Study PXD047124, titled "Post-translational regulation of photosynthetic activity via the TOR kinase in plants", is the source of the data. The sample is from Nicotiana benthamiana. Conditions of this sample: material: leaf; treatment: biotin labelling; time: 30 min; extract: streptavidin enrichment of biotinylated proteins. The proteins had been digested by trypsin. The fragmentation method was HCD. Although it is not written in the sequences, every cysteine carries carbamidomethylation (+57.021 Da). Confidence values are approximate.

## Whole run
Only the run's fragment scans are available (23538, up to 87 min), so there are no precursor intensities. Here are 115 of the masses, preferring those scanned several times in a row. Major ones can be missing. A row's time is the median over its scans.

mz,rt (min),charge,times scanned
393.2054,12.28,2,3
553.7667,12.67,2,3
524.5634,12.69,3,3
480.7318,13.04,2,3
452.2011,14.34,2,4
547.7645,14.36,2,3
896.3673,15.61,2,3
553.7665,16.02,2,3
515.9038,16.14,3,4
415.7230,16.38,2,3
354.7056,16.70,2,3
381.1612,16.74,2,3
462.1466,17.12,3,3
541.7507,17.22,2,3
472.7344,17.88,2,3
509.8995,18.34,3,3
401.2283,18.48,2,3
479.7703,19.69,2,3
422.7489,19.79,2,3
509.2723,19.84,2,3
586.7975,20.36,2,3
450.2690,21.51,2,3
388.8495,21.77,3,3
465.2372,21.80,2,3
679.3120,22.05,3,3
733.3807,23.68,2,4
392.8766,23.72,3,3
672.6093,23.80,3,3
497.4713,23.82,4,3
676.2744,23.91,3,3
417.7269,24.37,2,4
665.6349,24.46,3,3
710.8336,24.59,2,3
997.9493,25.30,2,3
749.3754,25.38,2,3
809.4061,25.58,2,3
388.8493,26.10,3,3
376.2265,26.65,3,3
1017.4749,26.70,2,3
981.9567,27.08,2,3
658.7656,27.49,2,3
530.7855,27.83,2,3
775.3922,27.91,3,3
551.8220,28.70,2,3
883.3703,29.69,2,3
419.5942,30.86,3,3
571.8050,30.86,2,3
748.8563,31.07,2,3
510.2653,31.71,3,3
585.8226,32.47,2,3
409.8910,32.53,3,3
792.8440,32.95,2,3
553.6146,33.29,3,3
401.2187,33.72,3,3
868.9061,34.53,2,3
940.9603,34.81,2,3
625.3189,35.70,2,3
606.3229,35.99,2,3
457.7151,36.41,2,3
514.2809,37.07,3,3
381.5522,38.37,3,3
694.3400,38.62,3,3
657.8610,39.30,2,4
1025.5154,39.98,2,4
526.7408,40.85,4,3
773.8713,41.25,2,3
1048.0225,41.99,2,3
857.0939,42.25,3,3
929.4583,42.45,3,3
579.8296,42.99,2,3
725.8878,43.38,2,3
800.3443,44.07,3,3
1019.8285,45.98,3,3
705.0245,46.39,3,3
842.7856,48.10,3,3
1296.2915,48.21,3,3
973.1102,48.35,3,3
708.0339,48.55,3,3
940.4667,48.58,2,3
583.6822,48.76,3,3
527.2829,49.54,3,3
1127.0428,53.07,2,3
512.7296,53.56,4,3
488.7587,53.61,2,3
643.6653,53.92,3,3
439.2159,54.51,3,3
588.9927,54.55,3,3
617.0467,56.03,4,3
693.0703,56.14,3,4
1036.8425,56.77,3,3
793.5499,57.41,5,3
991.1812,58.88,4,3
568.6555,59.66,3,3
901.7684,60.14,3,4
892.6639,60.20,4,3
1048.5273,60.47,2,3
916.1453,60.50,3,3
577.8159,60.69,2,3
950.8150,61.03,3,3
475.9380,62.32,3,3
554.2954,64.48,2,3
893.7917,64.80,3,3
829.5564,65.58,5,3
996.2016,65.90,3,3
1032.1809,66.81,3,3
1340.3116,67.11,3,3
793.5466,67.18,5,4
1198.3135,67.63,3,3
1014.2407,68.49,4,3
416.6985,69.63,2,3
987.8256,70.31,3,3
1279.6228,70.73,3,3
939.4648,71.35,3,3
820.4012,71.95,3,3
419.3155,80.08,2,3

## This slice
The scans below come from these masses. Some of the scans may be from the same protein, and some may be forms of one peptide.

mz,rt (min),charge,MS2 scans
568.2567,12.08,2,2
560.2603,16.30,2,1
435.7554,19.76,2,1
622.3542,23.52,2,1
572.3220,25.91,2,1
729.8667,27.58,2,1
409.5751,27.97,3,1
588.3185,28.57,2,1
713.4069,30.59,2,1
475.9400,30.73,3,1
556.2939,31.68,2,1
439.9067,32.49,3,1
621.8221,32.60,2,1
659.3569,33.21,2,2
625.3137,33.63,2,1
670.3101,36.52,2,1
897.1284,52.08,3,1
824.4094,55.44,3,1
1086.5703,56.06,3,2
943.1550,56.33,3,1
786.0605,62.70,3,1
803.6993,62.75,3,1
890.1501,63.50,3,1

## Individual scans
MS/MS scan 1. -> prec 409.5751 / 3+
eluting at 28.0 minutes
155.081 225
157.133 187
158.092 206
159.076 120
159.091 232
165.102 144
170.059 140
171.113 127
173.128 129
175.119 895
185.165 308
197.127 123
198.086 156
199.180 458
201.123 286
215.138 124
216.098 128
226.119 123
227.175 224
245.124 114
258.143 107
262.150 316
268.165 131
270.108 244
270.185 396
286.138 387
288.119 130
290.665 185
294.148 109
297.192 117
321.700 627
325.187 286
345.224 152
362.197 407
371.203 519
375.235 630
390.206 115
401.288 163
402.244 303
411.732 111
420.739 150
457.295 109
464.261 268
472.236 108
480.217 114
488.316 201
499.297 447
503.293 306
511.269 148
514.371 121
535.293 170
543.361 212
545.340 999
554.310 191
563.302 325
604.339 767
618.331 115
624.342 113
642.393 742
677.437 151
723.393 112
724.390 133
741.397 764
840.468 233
First choice: LIESAAPGIISR
Estimated confidence: 0.99
From: ATP synthase subunit alpha, chloroplastic (atpA, Q3C1H4, Nicotiana sylvestris)
Fragment ions:
  545.340 y5
  175.119 y1
  642.393 y6
  375.235 y3
  321.700 y6++
  199.180 a2
  262.150 y2
  270.108 int. ESA-H2O
  227.175 b2
  158.092 y1-NH3
  488.316 y4
  268.165 int. PGI
  288.119 int. ESA
  226.119 int. APG
  245.124 y2-NH3
Likely also present: VGDIVHTLTNR, charge 3, m/z 408.89; its peaks: y3 390.206, y4 503.293, y5 604.339, y6 741.397, y7 840.468

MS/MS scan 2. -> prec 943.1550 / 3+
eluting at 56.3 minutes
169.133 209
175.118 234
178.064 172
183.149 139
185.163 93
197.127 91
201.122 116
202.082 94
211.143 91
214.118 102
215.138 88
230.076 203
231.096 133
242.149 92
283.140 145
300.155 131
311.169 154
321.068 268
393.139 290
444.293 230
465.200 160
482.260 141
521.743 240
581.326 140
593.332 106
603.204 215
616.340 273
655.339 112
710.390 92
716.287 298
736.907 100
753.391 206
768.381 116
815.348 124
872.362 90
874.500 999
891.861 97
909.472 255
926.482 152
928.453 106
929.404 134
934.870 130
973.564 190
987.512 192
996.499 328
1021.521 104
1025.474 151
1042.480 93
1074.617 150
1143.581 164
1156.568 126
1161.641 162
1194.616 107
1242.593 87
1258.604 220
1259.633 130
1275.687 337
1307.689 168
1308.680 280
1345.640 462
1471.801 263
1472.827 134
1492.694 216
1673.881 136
First choice: CCPNAIVNLISNPVNSTVPIAAEVFK
Estimated confidence: 0.99
From: malate dehydrogenase (LOC104228472, A0A1U7WX30, Nicotiana sylvestris)
Fragment ions:
  874.500 y8
  1275.687 y12
  716.287 b6
  321.068 b2
  1471.801 y14
  603.204 b5
  973.564 y9
  1161.641 y11
  311.169 int. NPV
  1074.617 y10
  283.140 int. PNA
  482.260 int. PIAAE
  581.326 y11++
  929.404 b8
  300.155 int. AEV
  815.348 b7
  593.332 y5
  1042.480 b9
  197.127 y3++
  1242.593 b11

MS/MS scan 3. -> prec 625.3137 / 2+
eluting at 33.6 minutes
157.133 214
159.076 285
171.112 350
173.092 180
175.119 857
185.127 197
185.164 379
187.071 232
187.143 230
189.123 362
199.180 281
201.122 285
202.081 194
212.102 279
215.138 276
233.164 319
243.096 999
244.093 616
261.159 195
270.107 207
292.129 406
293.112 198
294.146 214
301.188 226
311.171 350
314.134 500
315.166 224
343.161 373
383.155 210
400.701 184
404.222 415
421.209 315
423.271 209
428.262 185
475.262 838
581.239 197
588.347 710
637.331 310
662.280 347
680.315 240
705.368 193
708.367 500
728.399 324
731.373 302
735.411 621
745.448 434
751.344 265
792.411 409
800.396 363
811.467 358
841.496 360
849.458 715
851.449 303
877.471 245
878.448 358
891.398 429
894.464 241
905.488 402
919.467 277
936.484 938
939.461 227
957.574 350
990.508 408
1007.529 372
First choice: (ac)-AEASNFLATQR
Estimated confidence: 0.99
From: Short-chain dehydrogenase/reductase (LOC104248895, A0A1U7YHG7, Nicotiana sylvestris)
Fragment ions:
  243.096 b2
  936.484 y8
  175.119 y1
  475.262 y4
  849.458 y7
  588.347 y5
  735.411 y6
  314.134 b3
  404.222 y3
  990.508 y9-NH3
  1007.529 y9
  662.280 b6
  919.467 y8-NH3
  383.155 b4-H2O

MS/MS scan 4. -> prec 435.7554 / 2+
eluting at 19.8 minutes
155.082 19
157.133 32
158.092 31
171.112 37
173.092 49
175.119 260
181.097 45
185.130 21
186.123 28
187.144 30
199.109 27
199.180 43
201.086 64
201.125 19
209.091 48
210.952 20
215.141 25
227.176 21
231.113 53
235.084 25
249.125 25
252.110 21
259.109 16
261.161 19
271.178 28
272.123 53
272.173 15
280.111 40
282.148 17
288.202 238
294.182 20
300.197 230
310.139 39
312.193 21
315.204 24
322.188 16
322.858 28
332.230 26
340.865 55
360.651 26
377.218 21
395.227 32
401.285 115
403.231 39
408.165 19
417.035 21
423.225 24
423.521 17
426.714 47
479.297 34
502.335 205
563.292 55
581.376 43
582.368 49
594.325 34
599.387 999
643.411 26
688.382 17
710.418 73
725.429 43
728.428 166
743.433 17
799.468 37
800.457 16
First choice: AAEPTLIR
Estimated confidence: 0.99
From: NHL repeat-containing protein 2 (LOC104238318, A0A1U7XMV4, Nicotiana sylvestris)
Fragment ions:
  599.387 y5
  175.119 y1
  288.202 y2
  300.197 y5++
  502.335 y4
  728.428 y6
  401.285 y3
  710.418 y6-H2O
  201.086 int. AE
  272.123 b3
  173.092 int. AE-CO
  181.097 int. PT-H2O
  581.376 y5-H2O
  199.180 int. LI-CO
  171.112 int. PT-CO
  799.468 y7
  158.092 y1-NH3
  187.144 int. TL-CO
  271.178 y2-NH3
  199.109 int. PT
  215.141 int. TL
  312.193 int. PTL
  227.176 int. LI
  294.182 int. PTL-H2O

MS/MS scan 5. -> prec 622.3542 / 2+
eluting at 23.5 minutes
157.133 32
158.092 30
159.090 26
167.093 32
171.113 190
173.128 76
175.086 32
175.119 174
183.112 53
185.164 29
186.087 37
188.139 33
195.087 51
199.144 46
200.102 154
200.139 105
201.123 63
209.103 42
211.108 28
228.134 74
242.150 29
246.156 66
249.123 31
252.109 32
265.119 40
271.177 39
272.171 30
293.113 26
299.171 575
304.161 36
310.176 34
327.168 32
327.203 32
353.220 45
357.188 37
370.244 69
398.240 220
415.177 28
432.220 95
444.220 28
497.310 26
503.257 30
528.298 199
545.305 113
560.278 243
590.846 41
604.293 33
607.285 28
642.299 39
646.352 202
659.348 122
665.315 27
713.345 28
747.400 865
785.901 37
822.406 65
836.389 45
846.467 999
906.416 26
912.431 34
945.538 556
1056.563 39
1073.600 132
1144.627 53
First choice: VAQVVTTLQER
Estimated confidence: 0.99
From: ATP synthase subunit alpha, chloroplastic (atpA, Q3C1H4, Nicotiana sylvestris)
Fragment ions:
  846.467 y7
  747.400 y6
  299.171 b3
  945.538 y8
  398.240 b4
  646.352 y5
  528.298 y9-H2O++
  171.113 b2
  175.119 y1
  200.102 int. AQ
  1073.600 y9
  545.305 y4
  200.139 int. QV-CO
  432.220 y3
  173.128 int. VT-CO
  228.134 int. QV
  370.244 a4
  201.123 int. VT
  183.112 int. VT-H2O
  1144.627 y10
  199.144 int. VV
  1056.563 y9-NH3
  271.177 a3
  304.161 y2
  327.203 int. QVV
  158.092 y1-NH3
  242.150 int. LQ
  497.310 b5

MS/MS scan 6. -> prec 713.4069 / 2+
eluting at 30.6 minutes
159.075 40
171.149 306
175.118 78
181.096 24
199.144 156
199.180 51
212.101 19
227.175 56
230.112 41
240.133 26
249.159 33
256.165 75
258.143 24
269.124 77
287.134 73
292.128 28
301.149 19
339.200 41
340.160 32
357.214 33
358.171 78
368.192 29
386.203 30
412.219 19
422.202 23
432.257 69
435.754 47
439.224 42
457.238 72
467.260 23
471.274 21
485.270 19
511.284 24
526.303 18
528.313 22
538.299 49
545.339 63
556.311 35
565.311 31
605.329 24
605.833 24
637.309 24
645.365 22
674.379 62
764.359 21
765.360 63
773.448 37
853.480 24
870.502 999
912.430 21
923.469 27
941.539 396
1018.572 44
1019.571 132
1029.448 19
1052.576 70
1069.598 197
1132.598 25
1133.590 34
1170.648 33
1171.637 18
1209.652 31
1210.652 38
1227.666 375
First choice: VVGTQAPVELGSLR
Estimated confidence: 0.99
From: GDP-mannose 3,5-epimerase 1-like (LOC104217072, A0A1U7VUE1, Nicotiana sylvestris)
Fragment ions:
  870.502 y8
  941.539 y9
  1227.666 y12
  171.149 a2
  1069.598 y10
  199.144 b2
  175.118 y1
  358.171 int. GTQA
  269.124 int. GTQ-H2O
  256.165 b3
  287.134 int. GTQ
  1052.576 y10-NH3
  432.257 y4
  545.339 y5
  674.379 y6
  538.299 b6-H2O
  435.754 y8++
  230.112 int. TQ
  339.200 b4-H2O
  159.075 int. GT
  1210.652 y12-NH3
  773.448 y7
  556.311 b6
  357.214 b4
  1170.648 y11
  1209.652 y12-H2O
  386.203 int. VGTQ
  240.133 int. VGT-H2O
  605.833 y12-H2O++ isotope
  258.143 int. VGT
  853.480 y8-NH3
  605.329 y12-H2O++
  467.260 b5-H2O
  528.313 y5-NH3
  471.274 y9++
  485.270 b5
  301.149 int. TQA
  212.101 int. TQ-H2O
  526.303 y10-H2O++

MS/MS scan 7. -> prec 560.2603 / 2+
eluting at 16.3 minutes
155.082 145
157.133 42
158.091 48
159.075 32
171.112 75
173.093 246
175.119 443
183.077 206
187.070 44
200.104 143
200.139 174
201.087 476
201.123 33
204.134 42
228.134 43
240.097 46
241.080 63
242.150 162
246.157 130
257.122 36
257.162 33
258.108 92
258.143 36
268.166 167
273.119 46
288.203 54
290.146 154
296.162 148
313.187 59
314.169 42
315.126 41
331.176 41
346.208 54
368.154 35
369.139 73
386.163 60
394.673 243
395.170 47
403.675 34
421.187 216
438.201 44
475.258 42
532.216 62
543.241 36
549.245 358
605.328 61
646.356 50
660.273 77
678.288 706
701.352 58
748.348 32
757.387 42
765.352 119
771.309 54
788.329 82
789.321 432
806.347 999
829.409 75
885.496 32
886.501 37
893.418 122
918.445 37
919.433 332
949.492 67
First choice: EAIQEQMDR
Estimated confidence: 0.99
From: ATP synthase subunit alpha, chloroplastic (atpA, Q3C1H4, Nicotiana sylvestris)
Fragment ions:
  806.347 y6
  678.288 y5
  201.087 b2
  175.119 y1
  789.321 y6-NH3
  549.245 y4
  919.433 y7
  173.093 a2
  394.673 y6-H2O++
  421.187 y3
  183.077 b2-H2O
  242.150 int. IQ
  290.146 y2
  296.162 b3-H2O
  258.108 int. QE
  788.329 y6-H2O
  660.273 y5-H2O
  532.216 y4-NH3
  313.187 int. AIQ
  158.091 y1-NH3
  240.097 int. QE-H2O
  273.119 y2-NH3
  314.169 b3
  403.675 y6++

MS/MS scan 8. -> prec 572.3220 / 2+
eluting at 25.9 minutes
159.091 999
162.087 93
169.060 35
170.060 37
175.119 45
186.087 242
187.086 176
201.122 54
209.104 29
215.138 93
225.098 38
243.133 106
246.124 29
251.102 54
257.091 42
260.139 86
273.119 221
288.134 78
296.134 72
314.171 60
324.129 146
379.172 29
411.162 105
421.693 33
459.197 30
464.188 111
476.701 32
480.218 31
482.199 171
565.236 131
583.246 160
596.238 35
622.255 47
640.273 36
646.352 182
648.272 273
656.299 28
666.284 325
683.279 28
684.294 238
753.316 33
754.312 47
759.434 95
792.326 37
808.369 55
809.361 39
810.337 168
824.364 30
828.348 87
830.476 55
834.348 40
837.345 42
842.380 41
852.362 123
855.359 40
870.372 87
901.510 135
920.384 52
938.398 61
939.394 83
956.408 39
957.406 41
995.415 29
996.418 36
First choice: LEAALGATEIR
Estimated confidence: 0.90
From: Malonyl-CoA-acyl carrier protein transacylase, mitochondrial (LOC104248364, A0A1U7YIG7, Nicotiana sylvestris)
Fragment ions:
  646.352 y6
  901.510 y9
  243.133 b2
  759.434 y7
  215.138 a2
  314.171 b3
  830.476 y8
  175.119 y1

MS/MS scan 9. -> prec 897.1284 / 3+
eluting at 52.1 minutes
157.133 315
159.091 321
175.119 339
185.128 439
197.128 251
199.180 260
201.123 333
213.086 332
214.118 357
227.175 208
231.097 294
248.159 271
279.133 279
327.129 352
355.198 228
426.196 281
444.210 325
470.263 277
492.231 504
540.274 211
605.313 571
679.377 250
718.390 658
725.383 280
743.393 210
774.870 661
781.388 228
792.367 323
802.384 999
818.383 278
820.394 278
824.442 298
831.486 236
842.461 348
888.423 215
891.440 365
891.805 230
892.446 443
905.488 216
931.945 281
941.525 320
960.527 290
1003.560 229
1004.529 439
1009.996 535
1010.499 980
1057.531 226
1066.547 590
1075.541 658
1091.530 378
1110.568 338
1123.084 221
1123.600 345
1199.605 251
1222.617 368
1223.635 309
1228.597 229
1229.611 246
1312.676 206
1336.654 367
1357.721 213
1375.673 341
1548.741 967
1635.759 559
First choice: unidentified

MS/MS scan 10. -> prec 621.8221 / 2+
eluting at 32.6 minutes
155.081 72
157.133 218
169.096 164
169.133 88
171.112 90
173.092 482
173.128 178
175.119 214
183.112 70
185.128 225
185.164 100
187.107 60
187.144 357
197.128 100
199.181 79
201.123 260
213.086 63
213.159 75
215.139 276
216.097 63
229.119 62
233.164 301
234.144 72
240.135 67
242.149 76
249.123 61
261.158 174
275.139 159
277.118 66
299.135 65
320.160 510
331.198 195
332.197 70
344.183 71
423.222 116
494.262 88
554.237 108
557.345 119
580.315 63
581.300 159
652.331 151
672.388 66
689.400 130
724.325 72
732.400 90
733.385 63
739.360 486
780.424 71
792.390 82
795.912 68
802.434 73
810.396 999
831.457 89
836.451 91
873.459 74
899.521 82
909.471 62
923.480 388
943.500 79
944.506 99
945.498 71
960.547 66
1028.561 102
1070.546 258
First choice: TAFLASASAFEK
Estimated confidence: 0.99
From: Thylakoid lumenal 16.5 kDa protein, chloroplastic (LOC104211042, A0A1U7UVW6, Nicotiana sylvestris)
Fragment ions:
  810.396 y8
  320.160 b3
  739.360 y7
  173.092 b2
  923.480 y9
  1070.546 y10
  652.331 y6
  423.222 y3
  494.262 y4
  792.390 y8-H2O
  155.081 b2-H2O
  332.197 int. AFL
Likely also present: TLEVQILDPSK, charge 2, m/z 621.85; its peaks: b2 215.139, y2 234.144, y3 331.198, b3 344.183, y6 672.388, y8 899.521, y9 1028.561

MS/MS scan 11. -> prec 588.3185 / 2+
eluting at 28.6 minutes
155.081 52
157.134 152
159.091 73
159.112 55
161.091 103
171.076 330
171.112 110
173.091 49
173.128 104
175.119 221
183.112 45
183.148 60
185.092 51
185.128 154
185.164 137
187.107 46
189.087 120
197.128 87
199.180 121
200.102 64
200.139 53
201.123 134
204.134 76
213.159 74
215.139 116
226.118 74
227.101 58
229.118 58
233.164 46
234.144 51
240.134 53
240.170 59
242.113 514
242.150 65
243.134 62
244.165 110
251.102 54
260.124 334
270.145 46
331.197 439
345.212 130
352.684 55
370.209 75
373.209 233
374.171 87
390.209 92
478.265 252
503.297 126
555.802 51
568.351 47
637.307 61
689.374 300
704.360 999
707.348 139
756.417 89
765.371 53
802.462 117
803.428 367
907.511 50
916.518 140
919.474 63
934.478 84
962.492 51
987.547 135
First choice: STAIVPEFPSK
Estimated confidence: 0.99
From: NHL repeat-containing protein 2 (LOC104238318, A0A1U7XMV4, Nicotiana sylvestris)
Fragment ions:
  704.360 y6
  242.113 b3-H2O
  331.197 y3
  803.428 y7
  260.124 b3
  171.076 b2-H2O
  478.265 y4
  373.209 b4
  185.128 int. AI
  157.134 int. AI-CO
  916.518 y8
  185.164 int. IV-CO
  987.547 y9
  345.212 a4
  189.087 b2
  161.091 a2
  197.128 int. VP
  374.171 int. PEF
  213.159 int. IV
  227.101 int. PE
  352.684 y6++
  155.081 int. TA-H2O
  234.144 y2
  185.092 int. PS
  173.091 int. TA

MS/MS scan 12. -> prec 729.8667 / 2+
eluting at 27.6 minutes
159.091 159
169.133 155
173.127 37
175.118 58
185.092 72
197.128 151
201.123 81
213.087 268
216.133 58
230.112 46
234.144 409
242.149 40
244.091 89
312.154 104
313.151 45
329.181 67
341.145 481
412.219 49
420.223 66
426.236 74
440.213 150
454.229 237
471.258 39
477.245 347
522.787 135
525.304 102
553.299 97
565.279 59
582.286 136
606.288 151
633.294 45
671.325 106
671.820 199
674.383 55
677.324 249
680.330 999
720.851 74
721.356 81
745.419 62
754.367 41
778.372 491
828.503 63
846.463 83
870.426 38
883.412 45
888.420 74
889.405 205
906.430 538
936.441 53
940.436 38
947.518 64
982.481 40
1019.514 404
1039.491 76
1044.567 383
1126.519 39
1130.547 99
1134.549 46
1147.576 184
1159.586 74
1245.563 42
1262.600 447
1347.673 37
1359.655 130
First choice: VPDQLQTAEGWSK
Estimated confidence: 0.99
From: Photosystem I reaction center subunit XI, chloroplastic (LOC104221829, A0A1U7WAK9, Nicotiana sylvestris)
Fragment ions:
  680.330 y12++
  906.430 y8
  778.372 y7
  341.145 int. PDQ
  1262.600 y11
  234.144 y2
  1019.514 y9
  477.245 y4
  213.087 int. PD
  677.324 y6
  454.229 int. PDQL
  889.405 y8-NH3
  671.820 y12-NH3++
  1147.576 y10
  159.091 W immonium
  169.133 a2
  197.128 b2
  606.288 y5
  440.213 b4
  582.286 int. PDQLQ
  1359.655 y12
  671.325 y12-H2O++
  312.154 b3
  525.304 a5
  1130.547 y10-NH3
  553.299 b5
  244.091 int. DQ
  721.356 precursor-NH3++
  888.420 y8-H2O
  185.092 int. PD-CO
  420.223 y3
  216.133 y2-H2O
  412.219 a4
  230.112 int. QT
  1245.563 y11-NH3
  242.149 int. QL
  982.481 b9
  471.258 int. QLQT

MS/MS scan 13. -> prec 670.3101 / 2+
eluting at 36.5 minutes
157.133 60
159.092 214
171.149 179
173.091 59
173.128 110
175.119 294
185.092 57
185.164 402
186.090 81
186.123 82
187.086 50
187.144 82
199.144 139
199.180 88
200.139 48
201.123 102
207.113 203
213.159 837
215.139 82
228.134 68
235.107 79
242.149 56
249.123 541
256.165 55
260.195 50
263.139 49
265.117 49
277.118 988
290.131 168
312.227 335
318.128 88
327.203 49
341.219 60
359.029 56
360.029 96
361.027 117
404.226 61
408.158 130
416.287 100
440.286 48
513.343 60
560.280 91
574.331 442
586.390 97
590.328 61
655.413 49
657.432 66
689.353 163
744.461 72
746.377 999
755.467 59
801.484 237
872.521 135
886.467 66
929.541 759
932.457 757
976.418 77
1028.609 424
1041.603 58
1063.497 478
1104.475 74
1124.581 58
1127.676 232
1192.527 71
First choice: FEMWGDGLQTR
Estimated confidence: 0.99
From: GDP-mannose 3,5-epimerase 1-like (LOC104217072, A0A1U7VUE1, Nicotiana sylvestris)
Fragment ions:
  746.377 y7
  277.118 b2
  932.457 y8
  249.123 a2
  1063.497 y9
  574.331 y5
  175.119 y1
  159.092 W immonium
  290.131 int. MW-CO
  689.353 y6
  408.158 b3
  318.128 int. MW
  404.226 y3
  242.149 int. LQ
Likely also present: IVVVGAGSAGLGVLK, charge 2, m/z 670.42; its peaks: b2 213.159, y2 260.195, b3 312.227, y4 416.287, y6 586.390, y7 657.432, y8 744.461, y9 801.484, y10 872.521, y11 929.541, y12 1028.609, y13 1127.676

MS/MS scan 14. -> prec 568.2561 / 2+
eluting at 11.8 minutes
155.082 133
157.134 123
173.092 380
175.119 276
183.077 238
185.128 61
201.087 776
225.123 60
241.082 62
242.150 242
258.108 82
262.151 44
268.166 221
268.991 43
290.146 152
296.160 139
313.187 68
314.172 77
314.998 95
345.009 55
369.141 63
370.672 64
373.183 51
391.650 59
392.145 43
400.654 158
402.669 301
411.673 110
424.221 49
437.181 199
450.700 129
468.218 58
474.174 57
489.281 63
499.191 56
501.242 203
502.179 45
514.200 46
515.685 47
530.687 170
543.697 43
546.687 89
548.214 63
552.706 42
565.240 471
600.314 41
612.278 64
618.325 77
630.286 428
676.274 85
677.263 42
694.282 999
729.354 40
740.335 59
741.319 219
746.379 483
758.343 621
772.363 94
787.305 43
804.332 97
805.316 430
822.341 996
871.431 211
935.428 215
Compared with scan 7, this peptide measures about 15.99 Da heavier. Recurring here: that scan's b2, b3, y1 and y2. Moved by the same mass, divided by the ion's charge: that scan's y3 to 437.181, y4 to 565.240, y5 to 694.282, y6 to 822.341, y6++ to 411.673.
First choice: EAIQEQM(ox)DR
Estimated confidence: 0.99
From: ATP synthase subunit alpha, chloroplastic (atpA, Q3C1H4, Nicotiana sylvestris)
Fragment ions:
  694.282 y5
  822.341 y6
  201.087 b2
  758.343 y6-CH4SO
  565.240 y4
  805.316 y6-NH3
  630.286 y5-CH4SO
  173.092 a2
  402.669 y6-H2O++
  175.119 y1
  242.150 int. IQ
  183.077 b2-H2O
  935.428 y7
  871.431 y7-CH4SO
  501.242 y4-CH4SO
  437.181 y3
  290.146 y2
  296.160 b3-H2O
  157.134 int. AI-CO
  411.673 y6++
  804.332 y6-H2O
  676.274 y5-H2O
  258.108 int. QE
  314.172 b3
  313.187 int. AIQ
  548.214 y4-NH3
  185.128 int. AI
  468.218 y7++
  373.183 y3-CH4SO
  424.221 b4-H2O

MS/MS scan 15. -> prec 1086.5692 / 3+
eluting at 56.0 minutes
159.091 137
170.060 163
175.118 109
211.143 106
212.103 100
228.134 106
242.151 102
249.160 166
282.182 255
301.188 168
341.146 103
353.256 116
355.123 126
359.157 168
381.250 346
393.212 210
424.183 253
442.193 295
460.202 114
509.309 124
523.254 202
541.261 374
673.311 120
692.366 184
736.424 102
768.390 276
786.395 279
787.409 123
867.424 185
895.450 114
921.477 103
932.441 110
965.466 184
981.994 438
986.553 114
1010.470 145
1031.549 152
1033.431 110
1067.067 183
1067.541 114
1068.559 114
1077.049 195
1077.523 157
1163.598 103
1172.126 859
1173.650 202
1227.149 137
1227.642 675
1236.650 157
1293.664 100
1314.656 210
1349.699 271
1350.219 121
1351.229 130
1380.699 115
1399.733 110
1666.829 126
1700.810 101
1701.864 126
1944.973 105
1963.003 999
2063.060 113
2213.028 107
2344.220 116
First choice: ETQTVNIQPIAVPSIAVDELKDITDNFGTK at M+1
Estimated confidence: 0.50
Close rivals: ETQTVNIQ(deam)PIAVPSIAVDELKDITDNFGTK [0.40]
The 1 Da shift has two readings: isotope or deamidation.
From: non-specific serine/threonine protein kinase (LOC104241458, A0A1U7XUT5, Nicotiana sylvestris)
Fragment ions, assuming the first:
  1963.003 y18
  1172.126 y22++
  1227.642 y23-NH3++
  981.994 y18++
  541.261 b5-H2O
  381.250 int. PIAV
  442.193 b4-H2O
  786.395 b7
  768.390 b7-H2O
  1349.699 y25++
  282.182 int. PIA
  1067.067 y20++
  359.157 b3
  1031.549 y19++
  1010.470 y9
  1227.149 y23-H2O++
  673.311 b6
  2344.220 b22-H2O
  1380.699 y12
  895.450 y8
  460.202 b4
  211.143 int. PI
  228.134 int. NI
  1944.973 y18-H2O
  1163.598 y22-NH3++
  341.146 b3-H2O
  242.151 int. IQ

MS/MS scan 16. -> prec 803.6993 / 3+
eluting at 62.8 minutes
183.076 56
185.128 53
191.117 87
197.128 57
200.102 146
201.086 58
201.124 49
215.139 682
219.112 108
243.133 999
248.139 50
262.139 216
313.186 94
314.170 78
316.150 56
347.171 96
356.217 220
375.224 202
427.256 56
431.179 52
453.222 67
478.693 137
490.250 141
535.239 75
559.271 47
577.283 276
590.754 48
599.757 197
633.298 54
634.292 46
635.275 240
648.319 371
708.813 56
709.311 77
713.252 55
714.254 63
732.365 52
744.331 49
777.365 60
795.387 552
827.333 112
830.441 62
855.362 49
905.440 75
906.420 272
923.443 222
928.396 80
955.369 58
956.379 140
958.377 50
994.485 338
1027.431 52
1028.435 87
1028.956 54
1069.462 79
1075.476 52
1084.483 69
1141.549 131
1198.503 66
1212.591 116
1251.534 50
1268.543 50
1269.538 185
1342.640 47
First choice: LELAQFAELEAFAQFASDLDK with an iron(III) ion in place of three protons (+52.911 Da); the site is not settled
Estimated confidence: 0.90
From: ATP synthase subunit alpha, chloroplastic (atpA, Q3C1H4, Nicotiana sylvestris)
Fragment ions:
  243.133 b2
  215.139 a2
  795.387 y7
  648.319 y6
  994.485 y9
  577.283 y5
  906.420 y8-NH3
  923.443 y8
  356.217 b3
  262.139 y2
  375.224 y3
  200.102 int. AQ
  490.250 y4
  1141.549 y10
  1212.591 y11
  219.112 int. FA
  347.171 int. AQF
  313.186 int. LAQ
  191.117 int. FA-CO
  314.170 int. ELA
  905.440 y8-H2O
  453.222 y8-H2O++
  955.369 b8
  201.086 int. EA
  316.150 y6-NH3++
  427.256 b4
  183.076 int. EA-H2O
  185.128 int. LA
  431.179 int. SDLD
  1027.431 y18++
  1075.476 y19-NH3++
  1268.543 b11
  559.271 y5-H2O

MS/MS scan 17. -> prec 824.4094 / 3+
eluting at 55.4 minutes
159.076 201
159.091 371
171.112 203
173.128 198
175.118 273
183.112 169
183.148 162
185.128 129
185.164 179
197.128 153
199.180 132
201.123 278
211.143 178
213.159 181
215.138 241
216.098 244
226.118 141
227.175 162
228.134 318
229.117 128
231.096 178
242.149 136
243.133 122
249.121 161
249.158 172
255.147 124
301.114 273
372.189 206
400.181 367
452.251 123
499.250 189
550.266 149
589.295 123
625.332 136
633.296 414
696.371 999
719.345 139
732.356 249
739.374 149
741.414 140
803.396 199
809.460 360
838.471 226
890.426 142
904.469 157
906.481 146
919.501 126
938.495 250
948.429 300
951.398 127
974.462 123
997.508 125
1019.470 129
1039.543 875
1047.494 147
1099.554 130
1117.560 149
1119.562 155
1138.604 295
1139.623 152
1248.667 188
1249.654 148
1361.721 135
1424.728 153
First choice: GDAGVVACAFVASQVTELPFFASK
Estimated confidence: 0.90
From: malate dehydrogenase (LOC104228472, A0A1U7WX30, Nicotiana sylvestris)
Fragment ions:
  696.371 y6
  1039.543 y9
  400.181 b5
  809.460 y7
  228.134 int. AGV
  948.429 b10
  1138.604 y10
  301.114 b4
  938.495 y8
  216.098 a3
  372.189 a5
  499.250 b6
  1248.667 y11-H2O
  1424.728 y13
  550.266 int. PFFAS
  1249.654 y11-NH3
  1047.494 b11
  625.332 y11-NH3++
  452.251 y4

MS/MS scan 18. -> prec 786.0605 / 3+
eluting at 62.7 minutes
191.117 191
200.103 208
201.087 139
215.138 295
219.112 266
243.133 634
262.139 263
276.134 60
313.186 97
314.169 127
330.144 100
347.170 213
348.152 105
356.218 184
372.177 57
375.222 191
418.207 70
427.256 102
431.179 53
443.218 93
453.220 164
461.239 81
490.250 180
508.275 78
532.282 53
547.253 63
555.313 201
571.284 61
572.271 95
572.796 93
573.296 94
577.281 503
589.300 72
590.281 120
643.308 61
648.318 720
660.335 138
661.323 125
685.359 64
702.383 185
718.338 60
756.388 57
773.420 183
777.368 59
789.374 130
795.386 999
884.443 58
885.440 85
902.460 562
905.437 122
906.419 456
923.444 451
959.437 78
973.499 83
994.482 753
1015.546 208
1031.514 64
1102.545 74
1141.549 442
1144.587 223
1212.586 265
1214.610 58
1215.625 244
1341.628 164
Relative to scan 16, the neutral mass is about 52.92 Da lighter. The peaks in common include that scan's y4, y5, y6, y7, y8, y9, y10 and y11. Shifted by that mass: scan 16's b8 to 902.460, b11 to 1215.625.
First choice: LELAQFAELEAFAQFASDLDK
Estimated confidence: 0.99
From: ATP synthase subunit alpha, chloroplastic (atpA, Q3C1H4, Nicotiana sylvestris)
Fragment ions:
  795.386 y7
  994.482 y9
  648.318 y6
  243.133 b2
  902.460 b8
  577.281 y5
  906.419 y8-NH3
  923.444 y8
  1141.549 y10
  215.138 a2
  219.112 int. FA
  1212.586 y11
  262.139 y2
  1215.625 b11
  1144.587 b10
  347.170 int. AQF
  1015.546 b9
  200.103 int. AQ
  555.313 b5
  191.117 int. FA-CO
  375.222 y3
  702.383 b6
  356.218 b3
  773.420 b7
  490.250 y4
  1341.628 y12
  453.220 y8-H2O++
  201.087 int. AE
  314.169 int. ELA
  905.437 y8-H2O
  427.256 b4
  313.186 int. LAQ
  885.440 b8-NH3
  461.239 int. FAEL
  418.207 int. AQFA
  685.359 b6-NH3
  571.284 y10++
  276.134 int. QF
  777.368 y7-H2O
  884.443 b8-H2O
  756.388 b7-NH3
  372.177 int. ELE
  431.179 int. SDLD

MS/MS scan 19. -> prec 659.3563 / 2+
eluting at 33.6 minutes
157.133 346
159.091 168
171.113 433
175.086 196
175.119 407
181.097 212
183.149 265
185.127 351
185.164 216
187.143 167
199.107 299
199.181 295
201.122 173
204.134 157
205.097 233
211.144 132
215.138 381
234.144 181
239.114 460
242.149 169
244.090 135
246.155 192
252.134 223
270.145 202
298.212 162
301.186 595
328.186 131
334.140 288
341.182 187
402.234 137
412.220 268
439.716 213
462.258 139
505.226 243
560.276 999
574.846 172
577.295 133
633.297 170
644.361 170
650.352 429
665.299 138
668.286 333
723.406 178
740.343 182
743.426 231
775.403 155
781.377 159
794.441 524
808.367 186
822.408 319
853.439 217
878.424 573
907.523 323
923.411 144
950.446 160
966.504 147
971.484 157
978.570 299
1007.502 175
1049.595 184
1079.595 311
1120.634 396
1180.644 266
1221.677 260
First choice: HTLIIYDDLSK
Estimated confidence: 0.99
From: a variant or close relative of ATP synthase subunit alpha, chloroplastic (atpA, Q3C1H4, Nicotiana sylvestris)
Fragment ions:
  239.114 b2
  650.352 precursor-H2O++
  1079.595 y9
  1180.644 y10
  853.439 y7
  740.343 y6
  234.144 y2
  971.484 b8
  966.504 y8
  462.258 y4
  577.295 b10-H2O++

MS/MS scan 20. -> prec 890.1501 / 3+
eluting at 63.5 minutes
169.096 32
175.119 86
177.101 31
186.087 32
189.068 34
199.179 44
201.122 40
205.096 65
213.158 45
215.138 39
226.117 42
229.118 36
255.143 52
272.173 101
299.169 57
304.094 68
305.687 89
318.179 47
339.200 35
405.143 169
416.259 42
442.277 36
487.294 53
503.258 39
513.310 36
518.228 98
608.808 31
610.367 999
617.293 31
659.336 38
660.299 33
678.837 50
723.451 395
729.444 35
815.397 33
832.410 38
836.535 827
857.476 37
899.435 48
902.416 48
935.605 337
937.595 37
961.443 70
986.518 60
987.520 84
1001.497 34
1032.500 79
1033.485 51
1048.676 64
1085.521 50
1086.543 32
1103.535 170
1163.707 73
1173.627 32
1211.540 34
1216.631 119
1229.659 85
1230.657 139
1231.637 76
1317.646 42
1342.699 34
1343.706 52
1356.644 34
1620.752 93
First choice: GFLGQSELEAALTGMDLVIIPAGIPR
Estimated confidence: 0.99
From: malate dehydrogenase (LOC104228472, A0A1U7WX30, Nicotiana sylvestris)
Fragment ions:
  610.367 y6
  836.535 y8
  723.451 y7
  935.605 y9
  1103.535 b11
  405.143 int. TGMD
  1216.631 b12
  272.173 y2
  1620.752 b16
  305.687 y6++
  175.119 y1
  1032.500 b10
  1163.707 y11
  304.094 int. GMD
  205.096 b2
  1048.676 y10
  299.169 int. LGQ
  255.143 y2-NH3
  1085.521 b11-H2O
  318.179 b3
  213.158 int. LV
  226.117 int. PAG
  1317.646 b13
  201.122 int. DL-CO
  503.258 b5
  215.138 int. LT
  832.410 b8
  442.277 y4
  513.310 y5
  229.118 int. DL
  339.200 int. IPAG
  189.068 int. GM
  815.397 b8-NH3
  169.096 int. PA
  186.087 int. GQ
  177.101 a2

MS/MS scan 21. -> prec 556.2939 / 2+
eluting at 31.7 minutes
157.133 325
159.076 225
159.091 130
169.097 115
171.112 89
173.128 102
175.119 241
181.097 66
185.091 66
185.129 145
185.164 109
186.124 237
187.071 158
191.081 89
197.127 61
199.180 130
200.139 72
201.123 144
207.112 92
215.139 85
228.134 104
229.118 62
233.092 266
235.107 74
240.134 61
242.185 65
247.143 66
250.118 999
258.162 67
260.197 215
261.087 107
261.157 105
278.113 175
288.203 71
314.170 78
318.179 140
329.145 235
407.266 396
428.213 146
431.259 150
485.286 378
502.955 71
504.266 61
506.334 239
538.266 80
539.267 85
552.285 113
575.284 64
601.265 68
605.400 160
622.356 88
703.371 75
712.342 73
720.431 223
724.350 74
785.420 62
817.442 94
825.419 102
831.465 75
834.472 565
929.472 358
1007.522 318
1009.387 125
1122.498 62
First choice: NYNDVVFLK
Estimated confidence: 0.99
From: Thioredoxin F-type, chloroplastic-like (LOC104233170, A0A1U7X1V1, Nicotiana sylvestris)
Fragment ions:
  250.118 a2
  834.472 y7
  407.266 y3
  506.334 y4
  329.145 int. NDV
  720.431 y6
  260.197 y2
  278.113 b2
  605.400 y5
  428.213 int. NDVV
  261.087 b2-NH3
  817.442 y7-NH3
  314.170 int. DVV
  242.185 y2-H2O

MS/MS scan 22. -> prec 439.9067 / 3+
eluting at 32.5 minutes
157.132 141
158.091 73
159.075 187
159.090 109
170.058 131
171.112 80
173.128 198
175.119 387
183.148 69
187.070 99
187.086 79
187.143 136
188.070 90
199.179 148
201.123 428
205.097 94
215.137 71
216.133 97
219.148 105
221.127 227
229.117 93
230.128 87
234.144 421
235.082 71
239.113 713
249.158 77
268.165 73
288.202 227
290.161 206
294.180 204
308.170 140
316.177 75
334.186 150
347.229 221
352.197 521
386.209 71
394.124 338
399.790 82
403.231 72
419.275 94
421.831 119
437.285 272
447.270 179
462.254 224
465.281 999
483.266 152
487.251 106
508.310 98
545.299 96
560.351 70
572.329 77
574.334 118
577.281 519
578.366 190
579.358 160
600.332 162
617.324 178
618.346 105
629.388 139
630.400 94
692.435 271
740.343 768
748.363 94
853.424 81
Same neutral mass as scan 19, at another charge. Shared peaks include scan 19's b2, y2, y4, y6 and y7.
First choice: HTLIIYDDLSK
Estimated confidence: 0.99
From: a variant or close relative of ATP synthase subunit alpha, chloroplastic (atpA, Q3C1H4, Nicotiana sylvestris)
Fragment ions:
  465.281 b4
  740.343 y6
  239.113 b2
  352.197 b3
  577.281 y5
  201.123 int. LS
  234.144 y2
  394.124 int. YDD
  437.285 a4
  462.254 y4
  347.229 y3
  173.128 int. LS-CO
  578.366 b5
  447.270 b4-H2O
  334.186 b3-H2O
  187.143 int. TL-CO
  216.133 y2-H2O
  229.117 int. DL
  853.424 y7
  215.137 int. TL
  560.351 b5-H2O

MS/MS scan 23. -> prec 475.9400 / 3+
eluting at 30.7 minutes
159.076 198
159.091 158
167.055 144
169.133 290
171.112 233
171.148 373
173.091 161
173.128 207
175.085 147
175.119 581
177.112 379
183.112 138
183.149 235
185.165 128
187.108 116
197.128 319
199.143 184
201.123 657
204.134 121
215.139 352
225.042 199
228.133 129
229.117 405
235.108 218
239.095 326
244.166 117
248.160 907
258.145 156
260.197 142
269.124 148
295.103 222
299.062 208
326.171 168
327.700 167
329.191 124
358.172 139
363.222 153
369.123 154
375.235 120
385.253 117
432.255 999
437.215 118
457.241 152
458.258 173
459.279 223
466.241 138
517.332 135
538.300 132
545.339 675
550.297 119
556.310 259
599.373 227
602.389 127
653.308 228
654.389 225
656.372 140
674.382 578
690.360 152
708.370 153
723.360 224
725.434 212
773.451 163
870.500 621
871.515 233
Same neutral mass as scan 6, in a different charge state and at about the same time. Recurring here: scan 6's b2, b6, y1, y4, y5, y6, y7 and y8.
First choice: VVGTQAPVELGSLR
Estimated confidence: 0.99
From: GDP-mannose 3,5-epimerase 1-like (LOC104217072, A0A1U7VUE1, Nicotiana sylvestris)
Fragment ions:
  432.255 y4
  545.339 y5
  870.500 y8
  175.119 y1
  674.382 y6
  171.148 a2
  556.310 b6
  199.143 b2
  326.171 int. PVE
  773.451 y7
  258.145 int. VGT
  656.372 y6-H2O
  358.172 int. GTQA
  538.300 b6-H2O
  375.235 y3

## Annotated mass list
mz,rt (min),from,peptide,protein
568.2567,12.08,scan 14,EAIQEQM(ox)DR,atpA
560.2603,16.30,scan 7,EAIQEQMDR,atpA
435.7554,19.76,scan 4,AAEPTLIR,NHL repeat-containing protein 2 (A0A1U7XMV4)
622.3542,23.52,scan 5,VAQVVTTLQER,atpA
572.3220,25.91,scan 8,LEAALGATEIR,"Malonyl-CoA-acyl carrier protein transacylase, mitochondrial (A0A1U7YIG7)"
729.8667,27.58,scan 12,VPDQLQTAEGWSK,"Photosystem I reaction center subunit XI, chloroplastic (A0A1U7WAK9)"
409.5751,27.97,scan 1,LIESAAPGIISR,atpA
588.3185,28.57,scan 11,STAIVPEFPSK,NHL repeat-containing protein 2 (A0A1U7XMV4)
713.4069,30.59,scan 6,VVGTQAPVELGSLR,"GDP-mannose 3,5-epimerase 1-like (A0A1U7VUE1)"
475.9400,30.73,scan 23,VVGTQAPVELGSLR,"GDP-mannose 3,5-epimerase 1-like (A0A1U7VUE1)"
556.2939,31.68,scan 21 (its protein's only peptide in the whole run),NYNDVVFLK,"Thioredoxin F-type, chloroplastic-like (A0A1U7X1V1) (rests on one peptide)"
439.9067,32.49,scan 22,HTLIIYDDLSK,a variant or close relative of atpA
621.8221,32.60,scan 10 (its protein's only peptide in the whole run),TAFLASASAFEK,"Thylakoid lumenal 16.5 kDa protein, chloroplastic (A0A1U7UVW6) (rests on one peptide)"
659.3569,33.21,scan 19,HTLIIYDDLSK,a variant or close relative of atpA
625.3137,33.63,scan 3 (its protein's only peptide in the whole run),(ac)-AEASNFLATQR,Short-chain dehydrogenase/reductase (A0A1U7YHG7) (rests on one peptide)
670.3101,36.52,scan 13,FEMWGDGLQTR,"GDP-mannose 3,5-epimerase 1-like (A0A1U7VUE1)"
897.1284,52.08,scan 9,no label,-
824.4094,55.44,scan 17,GDAGVVACAFVASQVTELPFFASK,malate dehydrogenase (A0A1U7WX30)
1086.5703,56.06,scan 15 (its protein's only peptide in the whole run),ETQTVNIQPIAVPSIAVDELKDITDNFGTK at M+1 (uncertain),non-specific serine/threonine protein kinase (A0A1U7XUT5) (rests on one peptide)
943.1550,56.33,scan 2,CCPNAIVNLISNPVNSTVPIAAEVFK,malate dehydrogenase (A0A1U7WX30)
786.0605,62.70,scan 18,LELAQFAELEAFAQFASDLDK,atpA
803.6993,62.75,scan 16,LELAQFAELEAFAQFASDLDK + an iron(III) ion in place of three protons (+52.911 Da) (site open),atpA
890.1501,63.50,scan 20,GFLGQSELEAALTGMDLVIIPAGIPR,malate dehydrogenase (A0A1U7WX30)

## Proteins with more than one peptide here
- Scans 1, 5, 7, 14, 16, 18, 19 and 22: 5 peptides of ATP synthase subunit alpha, chloroplastic (atpA, Q3C1H4, Nicotiana sylvestris) or of its close relatives.
- Scans 2, 17 and 20: 3 peptides of malate dehydrogenase (LOC104228472, A0A1U7WX30, Nicotiana sylvestris). These scans cover residues 100-125, 152-177 and 289-312 of its 357 residues.
- Scans 4 and 11: 2 peptides of NHL repeat-containing protein 2 (LOC104238318, A0A1U7XMV4, Nicotiana sylvestris). These scans cover residues 271-278 and 417-427 of its 1078 residues.
- Scans 6, 13 and 23: 2 peptides of GDP-mannose 3,5-epimerase 1-like (LOC104217072, A0A1U7VUE1, Nicotiana sylvestris). These scans cover residues 232-242 and 357-370 of its 376 residues.